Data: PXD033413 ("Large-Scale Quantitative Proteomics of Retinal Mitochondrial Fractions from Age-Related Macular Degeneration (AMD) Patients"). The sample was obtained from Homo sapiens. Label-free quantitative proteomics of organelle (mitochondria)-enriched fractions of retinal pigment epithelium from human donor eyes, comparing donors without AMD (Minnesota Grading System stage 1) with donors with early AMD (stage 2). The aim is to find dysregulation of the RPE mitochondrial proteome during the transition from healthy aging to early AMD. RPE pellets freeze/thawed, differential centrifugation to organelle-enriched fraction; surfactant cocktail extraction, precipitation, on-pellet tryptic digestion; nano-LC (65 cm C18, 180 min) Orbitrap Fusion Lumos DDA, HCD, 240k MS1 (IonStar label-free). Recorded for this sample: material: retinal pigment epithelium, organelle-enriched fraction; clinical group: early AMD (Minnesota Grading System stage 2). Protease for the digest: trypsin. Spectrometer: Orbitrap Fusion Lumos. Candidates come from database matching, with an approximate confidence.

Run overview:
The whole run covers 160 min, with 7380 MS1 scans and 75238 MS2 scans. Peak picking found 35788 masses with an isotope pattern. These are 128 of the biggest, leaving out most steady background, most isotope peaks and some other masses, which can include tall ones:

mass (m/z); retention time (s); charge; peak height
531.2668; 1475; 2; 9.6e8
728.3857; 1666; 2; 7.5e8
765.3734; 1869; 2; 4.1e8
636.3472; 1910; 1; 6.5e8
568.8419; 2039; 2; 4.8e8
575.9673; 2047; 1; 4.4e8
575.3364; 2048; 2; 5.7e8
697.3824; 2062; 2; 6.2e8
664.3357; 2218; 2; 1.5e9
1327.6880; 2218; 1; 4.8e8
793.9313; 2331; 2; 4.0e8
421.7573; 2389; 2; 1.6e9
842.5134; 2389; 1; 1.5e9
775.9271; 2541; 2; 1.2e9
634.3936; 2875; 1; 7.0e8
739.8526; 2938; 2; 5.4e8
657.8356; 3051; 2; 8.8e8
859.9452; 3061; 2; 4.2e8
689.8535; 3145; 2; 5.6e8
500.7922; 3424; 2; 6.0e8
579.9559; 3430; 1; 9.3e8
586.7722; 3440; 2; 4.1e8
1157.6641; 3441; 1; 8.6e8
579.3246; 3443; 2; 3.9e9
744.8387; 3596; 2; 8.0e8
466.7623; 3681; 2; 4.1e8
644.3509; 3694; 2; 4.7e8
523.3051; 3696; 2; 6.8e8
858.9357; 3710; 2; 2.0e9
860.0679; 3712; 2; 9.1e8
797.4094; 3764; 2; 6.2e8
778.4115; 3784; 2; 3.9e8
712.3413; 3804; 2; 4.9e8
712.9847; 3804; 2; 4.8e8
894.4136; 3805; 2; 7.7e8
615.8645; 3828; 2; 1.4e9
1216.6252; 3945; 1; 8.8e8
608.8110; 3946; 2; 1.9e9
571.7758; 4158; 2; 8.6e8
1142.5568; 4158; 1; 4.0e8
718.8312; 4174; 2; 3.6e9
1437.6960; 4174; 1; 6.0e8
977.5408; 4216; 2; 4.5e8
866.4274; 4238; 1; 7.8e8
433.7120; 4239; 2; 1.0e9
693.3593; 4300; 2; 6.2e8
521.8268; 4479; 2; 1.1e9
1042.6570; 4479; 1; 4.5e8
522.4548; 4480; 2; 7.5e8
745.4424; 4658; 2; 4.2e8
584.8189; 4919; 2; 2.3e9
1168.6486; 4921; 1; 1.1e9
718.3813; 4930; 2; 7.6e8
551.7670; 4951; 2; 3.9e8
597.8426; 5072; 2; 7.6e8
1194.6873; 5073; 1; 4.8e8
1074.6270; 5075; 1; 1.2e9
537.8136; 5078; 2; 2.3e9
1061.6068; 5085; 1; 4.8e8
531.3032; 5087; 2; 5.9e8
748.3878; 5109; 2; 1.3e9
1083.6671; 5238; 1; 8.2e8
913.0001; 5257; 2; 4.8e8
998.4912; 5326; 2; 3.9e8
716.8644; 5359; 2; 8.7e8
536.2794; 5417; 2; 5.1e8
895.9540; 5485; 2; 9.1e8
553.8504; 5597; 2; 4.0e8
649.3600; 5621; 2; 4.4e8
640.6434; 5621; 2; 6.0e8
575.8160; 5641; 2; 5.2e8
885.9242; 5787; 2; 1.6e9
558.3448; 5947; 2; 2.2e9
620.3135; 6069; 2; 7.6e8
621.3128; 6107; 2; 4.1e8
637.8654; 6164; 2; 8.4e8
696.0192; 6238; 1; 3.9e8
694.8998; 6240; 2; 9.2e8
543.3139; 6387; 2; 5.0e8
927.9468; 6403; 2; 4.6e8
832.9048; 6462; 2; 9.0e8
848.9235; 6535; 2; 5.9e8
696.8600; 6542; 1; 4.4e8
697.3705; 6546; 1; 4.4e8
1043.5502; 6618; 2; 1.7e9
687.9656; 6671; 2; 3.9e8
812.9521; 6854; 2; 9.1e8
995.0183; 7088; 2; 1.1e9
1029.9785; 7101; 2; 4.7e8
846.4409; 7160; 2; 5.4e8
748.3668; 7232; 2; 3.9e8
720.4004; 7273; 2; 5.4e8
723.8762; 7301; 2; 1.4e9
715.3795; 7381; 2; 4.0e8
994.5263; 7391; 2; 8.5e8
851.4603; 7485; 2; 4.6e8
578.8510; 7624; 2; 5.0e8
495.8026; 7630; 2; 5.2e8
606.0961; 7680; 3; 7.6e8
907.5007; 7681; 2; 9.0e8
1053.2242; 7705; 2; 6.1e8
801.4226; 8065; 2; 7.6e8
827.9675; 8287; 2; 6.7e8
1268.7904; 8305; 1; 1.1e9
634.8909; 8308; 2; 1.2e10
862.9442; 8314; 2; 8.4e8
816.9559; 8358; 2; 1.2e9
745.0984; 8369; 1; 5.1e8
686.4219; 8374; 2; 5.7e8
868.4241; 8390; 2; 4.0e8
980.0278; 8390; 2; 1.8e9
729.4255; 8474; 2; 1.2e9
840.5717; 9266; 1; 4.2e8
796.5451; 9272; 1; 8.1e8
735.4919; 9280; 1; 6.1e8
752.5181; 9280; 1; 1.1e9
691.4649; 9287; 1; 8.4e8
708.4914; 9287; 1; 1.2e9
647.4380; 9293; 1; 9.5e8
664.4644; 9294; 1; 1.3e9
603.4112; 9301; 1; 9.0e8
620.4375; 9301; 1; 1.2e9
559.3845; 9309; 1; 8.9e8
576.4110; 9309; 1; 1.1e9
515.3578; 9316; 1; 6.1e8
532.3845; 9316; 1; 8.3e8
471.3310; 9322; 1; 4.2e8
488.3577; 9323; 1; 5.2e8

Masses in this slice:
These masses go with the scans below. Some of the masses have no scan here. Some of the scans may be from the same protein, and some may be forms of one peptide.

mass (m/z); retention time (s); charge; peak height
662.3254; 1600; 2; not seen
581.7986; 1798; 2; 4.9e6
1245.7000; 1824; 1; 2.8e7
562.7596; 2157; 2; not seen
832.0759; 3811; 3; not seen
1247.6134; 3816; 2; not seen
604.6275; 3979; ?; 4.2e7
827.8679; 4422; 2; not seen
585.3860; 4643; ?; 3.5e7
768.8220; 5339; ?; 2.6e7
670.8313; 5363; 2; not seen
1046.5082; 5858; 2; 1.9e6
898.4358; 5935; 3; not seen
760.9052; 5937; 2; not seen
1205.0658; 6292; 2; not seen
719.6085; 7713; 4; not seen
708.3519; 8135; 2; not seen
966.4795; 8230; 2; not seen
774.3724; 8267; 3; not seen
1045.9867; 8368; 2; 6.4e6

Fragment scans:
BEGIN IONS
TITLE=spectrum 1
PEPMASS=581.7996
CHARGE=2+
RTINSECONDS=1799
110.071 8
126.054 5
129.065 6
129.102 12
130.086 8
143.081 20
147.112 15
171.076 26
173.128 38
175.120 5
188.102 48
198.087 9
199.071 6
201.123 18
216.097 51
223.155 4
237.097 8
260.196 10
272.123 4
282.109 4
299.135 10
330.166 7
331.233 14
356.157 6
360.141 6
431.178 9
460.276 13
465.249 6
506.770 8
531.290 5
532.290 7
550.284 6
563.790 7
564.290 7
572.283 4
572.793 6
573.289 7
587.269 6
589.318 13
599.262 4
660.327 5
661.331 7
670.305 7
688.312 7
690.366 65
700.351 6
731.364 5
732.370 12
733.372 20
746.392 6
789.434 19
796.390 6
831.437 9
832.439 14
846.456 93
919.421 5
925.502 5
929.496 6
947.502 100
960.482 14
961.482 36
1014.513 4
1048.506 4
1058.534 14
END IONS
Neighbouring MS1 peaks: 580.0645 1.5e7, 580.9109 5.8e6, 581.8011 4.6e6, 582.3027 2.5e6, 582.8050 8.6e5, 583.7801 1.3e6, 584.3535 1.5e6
Matched peaks: y1-H2O+ (129.10); y1-NH3+ (130.09); y1+ (147.11); internal VT-CO (173.13); a2+ (188.10); b2-H2O+ (198.09); b2-NH3+ (199.07); internal VT (201.12); b2+ (216.10); y2+ (260.20); b3-H2O+ (299.14); internal VTE (330.17); y3+ (331.23); b4-H2O+ (356.16); internal TEE (360.14); internal TEEA (431.18); y4+ (460.28); y9-H2O++ (465.25); p-H2O++ (572.79); p-NH3++ (573.29); y5+ (589.32); y6+ (690.37); y7+ (789.43); y8+ (846.46); y9-H2O+ (929.50); y9+ (947.50)
Candidates, best first:
* NTTGVTEEALK (prob. 0.99)
Source protein: Spectrin alpha chain, non-erythrocytic 1 (SPTAN1, Q13813)

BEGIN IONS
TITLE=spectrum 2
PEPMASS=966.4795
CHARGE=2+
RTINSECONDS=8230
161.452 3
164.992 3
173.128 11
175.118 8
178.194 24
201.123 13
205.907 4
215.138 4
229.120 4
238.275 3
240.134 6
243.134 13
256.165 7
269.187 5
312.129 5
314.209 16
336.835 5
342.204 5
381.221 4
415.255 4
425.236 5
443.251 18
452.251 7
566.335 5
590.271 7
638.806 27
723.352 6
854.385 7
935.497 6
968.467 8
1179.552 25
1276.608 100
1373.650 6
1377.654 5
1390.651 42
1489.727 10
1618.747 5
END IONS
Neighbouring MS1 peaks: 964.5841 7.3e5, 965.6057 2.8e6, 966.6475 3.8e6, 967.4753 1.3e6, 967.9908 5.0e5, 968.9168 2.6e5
Matched peaks: a2+ (173.13); y1+ (175.12); b2+ (201.12); internal LT (215.14); internal EV (229.12); internal LE (243.13); b3+ (314.21); internal LEV (342.20); a4+ (415.26); b4-H2O+ (425.24); b4+ (443.25); y10++ (590.27); y11++ (638.81); y6+ (723.35); y7+ (854.39); y10+ (1179.55); y11+ (1276.61); y12+ (1390.65); y13+ (1489.73); y14+ (1618.75)
Candidates, best first:
* SLLEVNPPDLMSC(cam)LTSR (prob. 0.99)
Source protein: Unconventional myosin-VIIa (MYO7A, Q13402)

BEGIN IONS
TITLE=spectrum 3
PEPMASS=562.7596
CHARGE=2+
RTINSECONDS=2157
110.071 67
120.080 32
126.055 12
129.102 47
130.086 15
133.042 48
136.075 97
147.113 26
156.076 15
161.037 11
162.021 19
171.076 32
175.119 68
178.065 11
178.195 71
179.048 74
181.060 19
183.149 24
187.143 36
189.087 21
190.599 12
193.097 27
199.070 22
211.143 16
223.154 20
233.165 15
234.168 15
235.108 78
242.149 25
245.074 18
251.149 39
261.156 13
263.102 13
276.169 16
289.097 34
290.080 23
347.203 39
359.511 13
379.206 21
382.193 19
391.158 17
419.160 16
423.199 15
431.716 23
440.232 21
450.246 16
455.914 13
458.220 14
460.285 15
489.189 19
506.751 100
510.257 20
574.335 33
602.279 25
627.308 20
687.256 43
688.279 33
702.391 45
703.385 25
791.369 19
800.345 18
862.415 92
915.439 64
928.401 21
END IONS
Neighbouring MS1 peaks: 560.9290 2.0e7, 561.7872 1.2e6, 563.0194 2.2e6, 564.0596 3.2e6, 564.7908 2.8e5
Matched peaks: F immonium (120.08); C(cam) immonium (133.04); y1+ (175.12); a2+ (235.11); b2+ (263.10); y2+ (276.17); y3+ (347.20); y7-NH3++ (423.20); y7++ (431.72); y4+ (460.29); y5+ (574.34); y6+ (702.39); y7+ (862.42)
Candidates, best first:
* DFC(cam)QNIATR (prob. 0.99)
Source protein: Unconventional myosin-VIIa (MYO7A, Q13402)

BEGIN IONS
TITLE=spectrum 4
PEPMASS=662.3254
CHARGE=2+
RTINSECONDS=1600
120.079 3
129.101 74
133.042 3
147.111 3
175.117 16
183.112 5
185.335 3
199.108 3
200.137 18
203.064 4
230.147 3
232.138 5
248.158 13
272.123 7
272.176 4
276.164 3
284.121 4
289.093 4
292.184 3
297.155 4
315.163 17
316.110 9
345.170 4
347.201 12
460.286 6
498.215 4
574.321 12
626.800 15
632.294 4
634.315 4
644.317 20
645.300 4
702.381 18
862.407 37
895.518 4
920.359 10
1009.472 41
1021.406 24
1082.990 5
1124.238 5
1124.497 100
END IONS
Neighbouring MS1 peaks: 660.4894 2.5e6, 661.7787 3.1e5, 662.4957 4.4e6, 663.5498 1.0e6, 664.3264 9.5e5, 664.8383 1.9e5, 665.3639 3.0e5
Against scan 3, this peptide measures about 199.13 Da heavier. Recurring here: scan 3's y1+, y2+, y3+, y4+, y5+, y6+ and y7+.
Matched peaks: F immonium (120.08); C(cam) immonium (133.04); y1+ (175.12); b2-NH3+ (183.11); b2+ (200.14); y2+ (276.16); internal C(cam)Q (289.09); b3-H2O+ (297.16); b3+ (315.16); y3+ (347.20); y4+ (460.29); y5+ (574.32); y10++ (626.80); y6+ (702.38); y7+ (862.41); y8+ (1009.47); y9+ (1124.50)
Candidates, best first:
* AKDFC(cam)QNIATR (prob. 0.99)
Source protein: Unconventional myosin-VIIa (MYO7A, Q13402)

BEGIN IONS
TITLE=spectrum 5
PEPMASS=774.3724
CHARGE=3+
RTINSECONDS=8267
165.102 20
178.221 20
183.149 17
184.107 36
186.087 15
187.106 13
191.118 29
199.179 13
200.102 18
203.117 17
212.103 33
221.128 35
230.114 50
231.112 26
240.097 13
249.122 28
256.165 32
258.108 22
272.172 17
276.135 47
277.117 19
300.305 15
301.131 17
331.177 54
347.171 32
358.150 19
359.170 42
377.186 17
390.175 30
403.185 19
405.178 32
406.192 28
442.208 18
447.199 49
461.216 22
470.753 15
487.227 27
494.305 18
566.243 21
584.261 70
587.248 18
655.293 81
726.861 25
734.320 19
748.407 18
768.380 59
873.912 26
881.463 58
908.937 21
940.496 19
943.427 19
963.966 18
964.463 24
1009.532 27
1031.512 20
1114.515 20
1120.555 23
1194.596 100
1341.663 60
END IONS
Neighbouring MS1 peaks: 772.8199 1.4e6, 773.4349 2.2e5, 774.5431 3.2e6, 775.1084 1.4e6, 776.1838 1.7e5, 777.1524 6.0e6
Matched peaks: internal GQ (186.09); internal QA (200.10); b3-H2O+ (212.10); internal TF-CO (221.13); b3+ (230.11); internal TF-H2O (231.11); internal EQ-H2O (240.10); internal TF (249.12); internal EQ (258.11); internal FQ (276.14); internal FE (277.12); internal HY (301.13); internal FQA (347.17); internal GHY (358.15); b4-H2O+ (359.17); b4+ (377.19); y3+ (390.18); internal AHGH (403.19); internal FEQ (405.18); y4+ (447.20); internal QFGQ (461.22); b5-H2O+ (487.23); y5+ (584.26); y6+ (655.29); y13-NH3++ (726.86); y7+ (768.38); y8+ (881.46); y16++ (908.94); y17-H2O++ (963.97); y17-NH3++ (964.46); y9+ (1009.53); y10-NH3+ (1120.56); y11+ (1194.60); y12+ (1341.66)
Candidates, best first:
* AGTFQAFEQFGQQLLAHGHYA (prob. 0.99)
Source protein: Spectrin alpha chain, non-erythrocytic 1 (SPTAN1, Q13813)

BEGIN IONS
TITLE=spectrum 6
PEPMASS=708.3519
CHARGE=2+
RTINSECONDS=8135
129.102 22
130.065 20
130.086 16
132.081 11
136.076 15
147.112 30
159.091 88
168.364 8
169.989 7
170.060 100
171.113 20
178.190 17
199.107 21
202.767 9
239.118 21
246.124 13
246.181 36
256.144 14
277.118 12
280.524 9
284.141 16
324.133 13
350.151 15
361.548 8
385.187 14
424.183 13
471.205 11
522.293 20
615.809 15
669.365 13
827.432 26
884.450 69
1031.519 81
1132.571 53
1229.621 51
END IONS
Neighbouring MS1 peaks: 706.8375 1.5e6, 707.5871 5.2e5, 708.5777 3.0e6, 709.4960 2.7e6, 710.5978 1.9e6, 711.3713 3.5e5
Matched peaks: y1-H2O+ (129.10); y1-NH3+ (130.09); y1+ (147.11); W immonium (159.09); internal PT-CO (171.11); internal PT (199.11); y2+ (246.18); a2+ (256.14); internal FE (277.12); b2+ (284.14); b3+ (385.19); y4+ (522.29); y5+ (669.37); y7+ (827.43); y8+ (884.45); y9+ (1031.52); y10+ (1132.57); y11+ (1229.62)
Candidates, best first:
* WPTFGSAFFEVK (prob. 0.99)
Source protein: Unconventional myosin-VIIa (MYO7A, Q13402) (or a close relative)

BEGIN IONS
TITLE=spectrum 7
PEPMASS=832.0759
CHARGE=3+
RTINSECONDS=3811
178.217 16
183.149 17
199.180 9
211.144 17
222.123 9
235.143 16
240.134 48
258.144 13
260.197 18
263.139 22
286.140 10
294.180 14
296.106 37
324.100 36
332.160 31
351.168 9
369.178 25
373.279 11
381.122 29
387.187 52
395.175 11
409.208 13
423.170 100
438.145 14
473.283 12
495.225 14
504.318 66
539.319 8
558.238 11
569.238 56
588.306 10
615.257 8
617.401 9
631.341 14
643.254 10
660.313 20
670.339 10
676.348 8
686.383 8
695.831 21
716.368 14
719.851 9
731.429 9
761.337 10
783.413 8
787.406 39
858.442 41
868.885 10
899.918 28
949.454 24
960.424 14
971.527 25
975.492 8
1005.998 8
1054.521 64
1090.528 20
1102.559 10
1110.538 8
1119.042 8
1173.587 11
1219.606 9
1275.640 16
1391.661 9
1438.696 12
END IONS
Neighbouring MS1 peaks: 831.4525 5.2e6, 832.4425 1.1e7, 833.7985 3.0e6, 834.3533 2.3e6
Matched peaks: b2-H2O+ (240.13); b2+ (258.14); y2+ (260.20); b3-H2O+ (369.18); y3+ (373.28); b3+ (387.19); y13++ (719.85); y7+ (731.43); y17++ (899.92); y18++ (949.45); y9+ (975.49); y19++ (1006.00); y20++ (1054.52); y10+ (1090.53); y21-NH3++ (1110.54); y21++ (1119.04); y12+ (1275.64); y13+ (1438.70)
Candidates, best first:
* EKEPIVGSTDYGKDEDSAEALLK (prob. 0.99)
Source protein: Spectrin alpha chain, non-erythrocytic 1 (SPTAN1, Q13813)

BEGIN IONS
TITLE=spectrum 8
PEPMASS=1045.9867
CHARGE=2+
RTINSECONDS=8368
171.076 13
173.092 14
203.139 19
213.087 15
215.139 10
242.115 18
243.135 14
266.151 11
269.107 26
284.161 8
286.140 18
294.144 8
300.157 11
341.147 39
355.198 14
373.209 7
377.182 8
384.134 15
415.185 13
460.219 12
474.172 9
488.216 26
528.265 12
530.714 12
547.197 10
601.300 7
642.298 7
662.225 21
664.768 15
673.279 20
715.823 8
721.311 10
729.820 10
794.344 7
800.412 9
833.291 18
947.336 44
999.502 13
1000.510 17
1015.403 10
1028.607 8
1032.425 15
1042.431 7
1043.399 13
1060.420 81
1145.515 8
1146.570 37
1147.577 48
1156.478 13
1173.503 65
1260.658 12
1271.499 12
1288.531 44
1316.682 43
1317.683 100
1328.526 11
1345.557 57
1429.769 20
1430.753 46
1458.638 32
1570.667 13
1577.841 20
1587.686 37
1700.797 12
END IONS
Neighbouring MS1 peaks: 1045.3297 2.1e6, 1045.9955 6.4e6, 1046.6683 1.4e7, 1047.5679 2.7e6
Matched peaks: internal TA (173.09); y2+ (203.14); internal LE-CO (215.14); internal LE (243.14); b2+ (269.11); internal LDG (286.14); internal GLE (300.16); y4-H2O+ (373.21); b3+ (384.13); internal DGLE (415.19); b9++ (530.71); b4+ (547.20); b5+ (662.23); b12-NH3++ (664.77); b12++ (673.28); b13-NH3++ (721.31); b13++ (729.82); b14++ (794.34); b7+ (833.29); b8+ (947.34); a9+ (1032.43); b9-NH3+ (1043.40); b9+ (1060.42); a10+ (1145.52); b10-NH3+ (1156.48); b10+ (1173.50); b11-NH3+ (1271.50); b11+ (1288.53); b12-NH3+ (1328.53); b12+ (1345.56); y14+ (1429.77); b13+ (1458.64); b14-NH3+ (1570.67); b14+ (1587.69)
Candidates, best first:
* MHDYDGNNLLDGLELSTAI (prob. 0.99)
Source protein: Multiple coagulation factor deficiency protein 2 (MCFD2, Q8NI22)

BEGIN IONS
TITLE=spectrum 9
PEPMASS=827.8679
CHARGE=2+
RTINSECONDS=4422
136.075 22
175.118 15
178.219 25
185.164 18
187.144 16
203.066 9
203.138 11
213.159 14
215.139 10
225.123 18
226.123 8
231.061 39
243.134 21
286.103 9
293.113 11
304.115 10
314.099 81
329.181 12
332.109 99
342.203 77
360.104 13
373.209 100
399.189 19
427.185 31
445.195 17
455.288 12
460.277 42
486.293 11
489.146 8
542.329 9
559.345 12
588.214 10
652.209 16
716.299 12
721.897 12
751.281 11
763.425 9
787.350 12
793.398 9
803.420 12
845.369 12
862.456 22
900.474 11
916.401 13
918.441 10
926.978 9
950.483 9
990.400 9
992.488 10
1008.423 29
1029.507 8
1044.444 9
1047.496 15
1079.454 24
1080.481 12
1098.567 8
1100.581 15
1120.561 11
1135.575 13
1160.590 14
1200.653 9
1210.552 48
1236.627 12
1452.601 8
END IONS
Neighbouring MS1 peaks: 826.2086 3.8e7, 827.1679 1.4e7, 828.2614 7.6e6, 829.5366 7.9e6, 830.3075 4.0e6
Matched peaks: Y immonium (136.08); a2+ (203.07); y2+ (203.14); b2+ (231.06); a3+ (304.12); b3-H2O+ (314.10); internal KEA (329.18); b3+ (332.11); internal DED (360.10); b4-H2O+ (427.19); b4+ (445.20); y4+ (460.28); internal EDED (489.15); y5+ (559.35); y7+ (803.42); y8+ (918.44); y10+ (1210.55); b12+ (1452.60)
Candidates, best first:
* DDTIYEDEDVKEAI (prob. 0.99)
Source protein: Cytochrome b-c1 complex subunit 7 (UQCRB, P14927)

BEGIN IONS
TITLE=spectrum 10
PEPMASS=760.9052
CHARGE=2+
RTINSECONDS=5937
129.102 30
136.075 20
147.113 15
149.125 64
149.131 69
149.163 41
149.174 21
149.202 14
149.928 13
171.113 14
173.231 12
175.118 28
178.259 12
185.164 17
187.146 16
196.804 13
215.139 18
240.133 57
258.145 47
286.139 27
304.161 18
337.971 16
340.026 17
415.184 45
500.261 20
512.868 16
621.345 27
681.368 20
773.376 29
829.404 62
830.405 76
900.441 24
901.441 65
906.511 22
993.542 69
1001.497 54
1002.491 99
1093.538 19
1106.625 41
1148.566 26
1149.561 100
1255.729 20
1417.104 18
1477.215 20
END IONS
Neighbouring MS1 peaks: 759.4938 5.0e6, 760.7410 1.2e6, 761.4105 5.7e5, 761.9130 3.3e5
Matched peaks: y1-H2O+ (129.10); y1+ (147.11); a3+ (258.15); b3+ (286.14); b4+ (415.18); y5+ (621.35); y8+ (906.51); y9+ (993.54); y10+ (1106.63)
Candidates, best first:
* DGLELSTAITHVHK (prob. 0.99)
Source protein: Multiple coagulation factor deficiency protein 2 (MCFD2, Q8NI22)

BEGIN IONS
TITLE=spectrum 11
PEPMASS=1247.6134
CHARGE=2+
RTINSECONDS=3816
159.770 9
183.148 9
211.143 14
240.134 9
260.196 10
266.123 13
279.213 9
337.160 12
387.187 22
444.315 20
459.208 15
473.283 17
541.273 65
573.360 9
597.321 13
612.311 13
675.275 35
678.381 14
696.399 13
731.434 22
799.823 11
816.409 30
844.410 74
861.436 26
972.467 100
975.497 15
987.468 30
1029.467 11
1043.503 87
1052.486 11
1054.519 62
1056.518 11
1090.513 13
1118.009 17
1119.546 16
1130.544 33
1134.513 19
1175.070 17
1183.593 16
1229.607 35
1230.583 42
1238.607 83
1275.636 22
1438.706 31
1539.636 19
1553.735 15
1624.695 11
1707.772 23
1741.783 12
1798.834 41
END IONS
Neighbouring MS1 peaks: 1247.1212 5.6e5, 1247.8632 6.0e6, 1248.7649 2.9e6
The same neutral mass as scan 7, in a different charge state and at about the same time. The peaks in common include scan 7's b3+, y2+, y7+, y9+, y10+, y12+, y13+ and y20++.
Matched peaks: b2-H2O+ (240.13); y2+ (260.20); b3+ (387.19); y4+ (444.32); y5+ (573.36); b5+ (597.32); b6-H2O+ (678.38); b6+ (696.40); y7+ (731.43); y9+ (975.50); b20-H2O++ (1052.49); y20++ (1054.52); b10+ (1056.52); y10+ (1090.51); b21++ (1118.01); p-H2O++ (1238.61); y12+ (1275.64); y13+ (1438.71); y14+ (1553.74); y16+ (1741.78); y17+ (1798.83)
Candidates, best first:
* EKEPIVGSTDYGKDEDSAEALLK (prob. 0.99)
Source protein: Spectrin alpha chain, non-erythrocytic 1 (SPTAN1, Q13813)

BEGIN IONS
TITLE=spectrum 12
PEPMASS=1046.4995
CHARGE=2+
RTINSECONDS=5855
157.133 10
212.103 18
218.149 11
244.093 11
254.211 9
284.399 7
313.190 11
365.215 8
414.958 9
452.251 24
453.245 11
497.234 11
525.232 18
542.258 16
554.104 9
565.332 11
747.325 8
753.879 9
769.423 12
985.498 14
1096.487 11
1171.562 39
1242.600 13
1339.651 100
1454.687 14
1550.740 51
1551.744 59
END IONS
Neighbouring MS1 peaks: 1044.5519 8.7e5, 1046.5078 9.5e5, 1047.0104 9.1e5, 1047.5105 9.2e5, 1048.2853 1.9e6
Matched peaks: a2+ (157.13); internal NP (212.10); y2+ (218.15); internal QD (244.09); b3+ (313.19); y3+ (365.22); y4+ (452.25); b5-NH3+ (525.23); b5+ (542.26); y5+ (565.33); y7+ (769.42); y9+ (985.50); y11+ (1171.56); y12+ (1242.60); y13+ (1339.65); y15+ (1550.74); y15+ isotope (1551.74)
Candidates, best first:
* ALQDNPNPAGEESGFLSFAK (prob. 0.99)
Source protein: Unconventional myosin-VIIa (MYO7A, Q13402)

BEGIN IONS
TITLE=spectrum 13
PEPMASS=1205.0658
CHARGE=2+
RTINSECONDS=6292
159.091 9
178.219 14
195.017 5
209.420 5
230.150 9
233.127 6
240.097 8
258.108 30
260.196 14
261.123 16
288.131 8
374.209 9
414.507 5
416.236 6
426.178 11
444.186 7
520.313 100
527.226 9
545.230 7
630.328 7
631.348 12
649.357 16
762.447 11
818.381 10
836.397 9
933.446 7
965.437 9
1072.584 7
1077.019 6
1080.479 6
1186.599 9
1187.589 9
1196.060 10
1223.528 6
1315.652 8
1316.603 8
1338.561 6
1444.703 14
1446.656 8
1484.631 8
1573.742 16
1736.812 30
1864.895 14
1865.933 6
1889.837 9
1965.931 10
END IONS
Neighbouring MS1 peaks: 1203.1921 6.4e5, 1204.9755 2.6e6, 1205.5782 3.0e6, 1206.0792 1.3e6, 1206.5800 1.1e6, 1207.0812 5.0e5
Matched peaks: W immonium (159.09); internal TK (230.15); internal PY-CO (233.13); b2-H2O+ (240.10); b2+ (258.11); y2+ (260.20); internal PY (261.12); internal PYL (374.21); b3-H2O+ (426.18); b3+ (444.19); y4+ (520.31); b4-H2O+ (527.23); b4+ (545.23); y5-H2O+ (631.35); y5+ (649.36); y6+ (762.45); b6-H2O+ (818.38); b6+ (836.40); b7+ (965.44); y8+ (1072.58); y9+ (1186.60); p-H2O++ (1196.06); b9+ (1223.53); y10+ (1315.65); y11+ (1444.70); b11+ (1484.63); y12+ (1573.74); y13+ (1736.81); y14+ (1864.90); b14+ (1889.84); y15+ (1965.93)
Candidates, best first:
* EQWTKYEEENFYLEPYLK (prob. 0.99)
Source protein: Cytochrome b-c1 complex subunit 7 (UQCRB, P14927)

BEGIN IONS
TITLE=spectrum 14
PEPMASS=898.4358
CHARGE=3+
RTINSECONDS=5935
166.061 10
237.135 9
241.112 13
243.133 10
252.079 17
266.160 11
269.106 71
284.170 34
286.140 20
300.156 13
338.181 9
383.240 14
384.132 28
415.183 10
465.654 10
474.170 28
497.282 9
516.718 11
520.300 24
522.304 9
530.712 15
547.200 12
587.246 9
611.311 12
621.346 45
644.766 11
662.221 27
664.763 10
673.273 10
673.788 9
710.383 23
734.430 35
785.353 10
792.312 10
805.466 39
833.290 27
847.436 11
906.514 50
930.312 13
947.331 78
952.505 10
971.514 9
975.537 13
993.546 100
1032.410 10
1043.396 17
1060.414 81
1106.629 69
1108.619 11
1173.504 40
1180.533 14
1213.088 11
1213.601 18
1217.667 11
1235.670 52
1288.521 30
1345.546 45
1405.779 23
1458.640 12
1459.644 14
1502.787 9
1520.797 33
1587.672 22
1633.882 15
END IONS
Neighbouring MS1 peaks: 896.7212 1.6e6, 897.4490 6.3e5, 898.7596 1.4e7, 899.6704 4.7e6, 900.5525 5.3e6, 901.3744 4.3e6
Compared with scan 8, this peptide measures about 602.33 Da heavier. Recurring here: scan 8's b9+, b9++, b10+, b11+, b12+, b12++, b13+ and b14+. Shifted by that mass: scan 8's y2+ to 805.47 (y7+ here).
Matched peaks: internal HV (237.14); a2+ (241.11); internal LE (243.13); y2-H2O+ (266.16); b2+ (269.11); y2+ (284.17); internal LDG (286.14); internal GLE (300.16); internal THV (338.18); y3+ (383.24); b3+ (384.13); internal DGLE (415.18); b8-NH3++ (465.65); b8++ (474.17); y9++ (497.28); y4+ (520.30); b9++ (530.71); b4+ (547.20); b10++ (587.25); y5+ (621.35); b11++ (644.77); b5+ (662.22); b12-NH3++ (664.76); b12++ (673.27); y6+ (734.43); y7+ (805.47); b7+ (833.29); y8+ (906.51); b8-NH3+ (930.31); b8+ (947.33); y9-H2O+ (975.54); y9+ (993.55); b9-NH3+ (1043.40); b9+ (1060.41); y10+ (1106.63); b10+ (1173.50); y22++ (1213.09); y11-H2O+ (1217.67); y11+ (1235.67); b11+ (1288.52); b12+ (1345.55); y13+ (1405.78); b13+ (1458.64); b13+ isotope (1459.64); y14-H2O+ (1502.79); y14+ (1520.80); b14+ (1587.67); y15+ (1633.88)
Candidates, best first:
* MHDYDGNNLLDGLELSTAITHVHK (prob. 0.99)
Source protein: Multiple coagulation factor deficiency protein 2 (MCFD2, Q8NI22)

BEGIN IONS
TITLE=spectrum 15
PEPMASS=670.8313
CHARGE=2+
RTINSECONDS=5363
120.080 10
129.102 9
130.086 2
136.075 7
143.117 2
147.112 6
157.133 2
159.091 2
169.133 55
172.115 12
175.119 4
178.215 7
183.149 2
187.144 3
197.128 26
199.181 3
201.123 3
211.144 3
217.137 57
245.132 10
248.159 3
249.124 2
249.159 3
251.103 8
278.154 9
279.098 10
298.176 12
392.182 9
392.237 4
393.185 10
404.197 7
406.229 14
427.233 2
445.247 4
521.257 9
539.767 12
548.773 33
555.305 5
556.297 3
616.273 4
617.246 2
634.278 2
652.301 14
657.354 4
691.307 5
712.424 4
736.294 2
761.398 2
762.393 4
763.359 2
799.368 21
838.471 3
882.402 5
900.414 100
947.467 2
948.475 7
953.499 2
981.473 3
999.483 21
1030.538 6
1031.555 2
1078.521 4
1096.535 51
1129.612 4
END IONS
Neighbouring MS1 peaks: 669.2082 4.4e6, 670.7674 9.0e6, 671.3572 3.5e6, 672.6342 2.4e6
Matched peaks: F immonium (120.08); y1-H2O+ (129.10); y1-NH3+ (130.09); y1+ (147.11); internal PV-CO (169.13); internal LP-CO (183.15); internal PV (197.13); internal VT (201.12); internal LP (211.14); a2+ (217.14); b2+ (245.13); y2+ (248.16); internal TF (249.12); internal PVT (298.18); y4+ (406.23); internal PVTF (445.25); y5+ (521.26); y10-H2O++ (539.77); y10++ (548.77); y6+ (652.30); y7+ (799.37); y8-H2O+ (882.40); y8+ (900.41); y9-H2O+ (981.47); y9+ (999.48); y10-H2O+ (1078.52); y10+ (1096.54)
Candidates, best first:
* MLPVTFMDGTTK (prob. 0.99)
Source protein: Unconventional myosin-VIIa (MYO7A, Q13402)

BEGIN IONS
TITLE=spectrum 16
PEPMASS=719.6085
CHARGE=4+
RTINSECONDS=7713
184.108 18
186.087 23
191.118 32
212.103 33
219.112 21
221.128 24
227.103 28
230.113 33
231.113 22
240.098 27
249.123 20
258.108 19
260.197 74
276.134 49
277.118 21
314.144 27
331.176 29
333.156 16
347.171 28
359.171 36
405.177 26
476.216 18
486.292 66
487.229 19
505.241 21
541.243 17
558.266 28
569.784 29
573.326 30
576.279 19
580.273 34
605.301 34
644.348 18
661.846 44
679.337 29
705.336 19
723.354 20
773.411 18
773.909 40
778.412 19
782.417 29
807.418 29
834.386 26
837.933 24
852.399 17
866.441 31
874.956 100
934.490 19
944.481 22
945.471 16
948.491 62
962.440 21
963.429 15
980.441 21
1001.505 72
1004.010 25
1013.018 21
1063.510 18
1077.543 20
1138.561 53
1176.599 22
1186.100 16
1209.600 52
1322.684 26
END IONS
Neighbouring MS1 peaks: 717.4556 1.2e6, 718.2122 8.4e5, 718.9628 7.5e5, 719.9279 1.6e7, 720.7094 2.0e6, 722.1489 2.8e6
Relative to scan 5, the neutral mass is about 554.31 Da heavier. Shared peaks include that scan's b3+. Shifted by that mass: scan 5's y3+ to 944.48 (y8+ here), y4+ to 1001.51 (y9+ here), y5+ to 1138.56 (y10+ here), y6+ to 1209.60 (y11+ here), y7+ to 1322.68 (y12+ here).
Matched peaks: internal GQ (186.09); internal AF-CO (191.12); b3-H2O+ (212.10); internal AF (219.11); internal TF-CO (221.13); internal PE (227.10); b3+ (230.11); internal TF-H2O (231.11); internal EQ-H2O (240.10); internal TF (249.12); internal EQ (258.11); y2+ (260.20); internal FQ (276.13); internal FE (277.12); internal GQQ (314.14); internal QFG (333.16); internal FQA (347.17); b4-H2O+ (359.17); internal FEQ (405.18); internal QAFE (476.22); y4+ (486.29); b5-H2O+ (487.23); b5+ (505.24); b6-H2O+ (558.27); y10++ (569.78); y5+ (573.33); b6+ (576.28); y11++ (605.30); y12++ (661.85); b7-H2O+ (705.34); y14-H2O++ (773.41); y14-NH3++ (773.91); y14++ (782.42); y7+ (807.42); y15-NH3++ (837.93); y16-NH3++ (866.44); y16++ (874.96); y8+ (944.48); y17++ (948.49); b9-H2O+ (962.44); b9-NH3+ (963.43); b9+ (980.44); y9+ (1001.51); y18-NH3++ (1004.01); y10+ (1138.56); y21++ (1186.10); y11+ (1209.60); y12+ (1322.68)
Candidates, best first:
* AGTFQAFEQFGQQLLAHGHYASPEIK (prob. 0.99)
Source protein: Spectrin alpha chain, non-erythrocytic 1 (SPTAN1, Q13813)

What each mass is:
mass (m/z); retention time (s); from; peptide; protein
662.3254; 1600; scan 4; AKDFC(cam)QNIATR; MYO7A
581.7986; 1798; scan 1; NTTGVTEEALK; SPTAN1
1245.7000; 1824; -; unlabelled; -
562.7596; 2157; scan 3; DFC(cam)QNIATR; MYO7A
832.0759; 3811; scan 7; EKEPIVGSTDYGKDEDSAEALLK; SPTAN1
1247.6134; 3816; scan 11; EKEPIVGSTDYGKDEDSAEALLK; SPTAN1
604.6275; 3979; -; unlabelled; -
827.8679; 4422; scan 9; DDTIYEDEDVKEAI; UQCRB
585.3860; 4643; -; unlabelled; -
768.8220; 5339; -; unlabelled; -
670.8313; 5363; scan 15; MLPVTFMDGTTK; MYO7A
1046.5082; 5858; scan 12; ALQDNPNPAGEESGFLSFAK; MYO7A
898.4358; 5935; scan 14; MHDYDGNNLLDGLELSTAITHVHK; MCFD2
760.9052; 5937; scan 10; DGLELSTAITHVHK; MCFD2
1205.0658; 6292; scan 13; EQWTKYEEENFYLEPYLK; UQCRB
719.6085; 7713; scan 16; AGTFQAFEQFGQQLLAHGHYASPEIK; SPTAN1
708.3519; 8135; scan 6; WPTFGSAFFEVK; MYO7A (or a close relative)
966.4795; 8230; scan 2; SLLEVNPPDLMSC(cam)LTSR; MYO7A
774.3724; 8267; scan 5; AGTFQAFEQFGQQLLAHGHYA; SPTAN1
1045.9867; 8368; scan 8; MHDYDGNNLLDGLELSTAI; MCFD2

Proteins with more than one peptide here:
- Scans 1, 5, 7, 11 and 16: 4 peptides of Spectrin alpha chain, non-erythrocytic 1 (SPTAN1, Q13813). These scans cover residues 908-930, 1392-1417 and 2316-2326 of its 2472 residues.
- Scans 2, 3, 4, 6, 12 and 15: 6 peptides of Unconventional myosin-VIIa (MYO7A, Q13402). These scans cover residues 357-373, 1259-1270, 1610-1629, 1924-1934 and 2107-2118 of its 2215 residues. 1 of the peptides could also come from a close relative.
- Scans 8, 10 and 14: 3 peptides of Multiple coagulation factor deficiency protein 2 (MCFD2, Q8NI22). These scans cover residues 79-102 of its 146 residues.
- Scans 9 and 13: 2 peptides of Cytochrome b-c1 complex subunit 7 (UQCRB, P14927). These scans cover residues 35-48 and 79-96 of its 111 residues.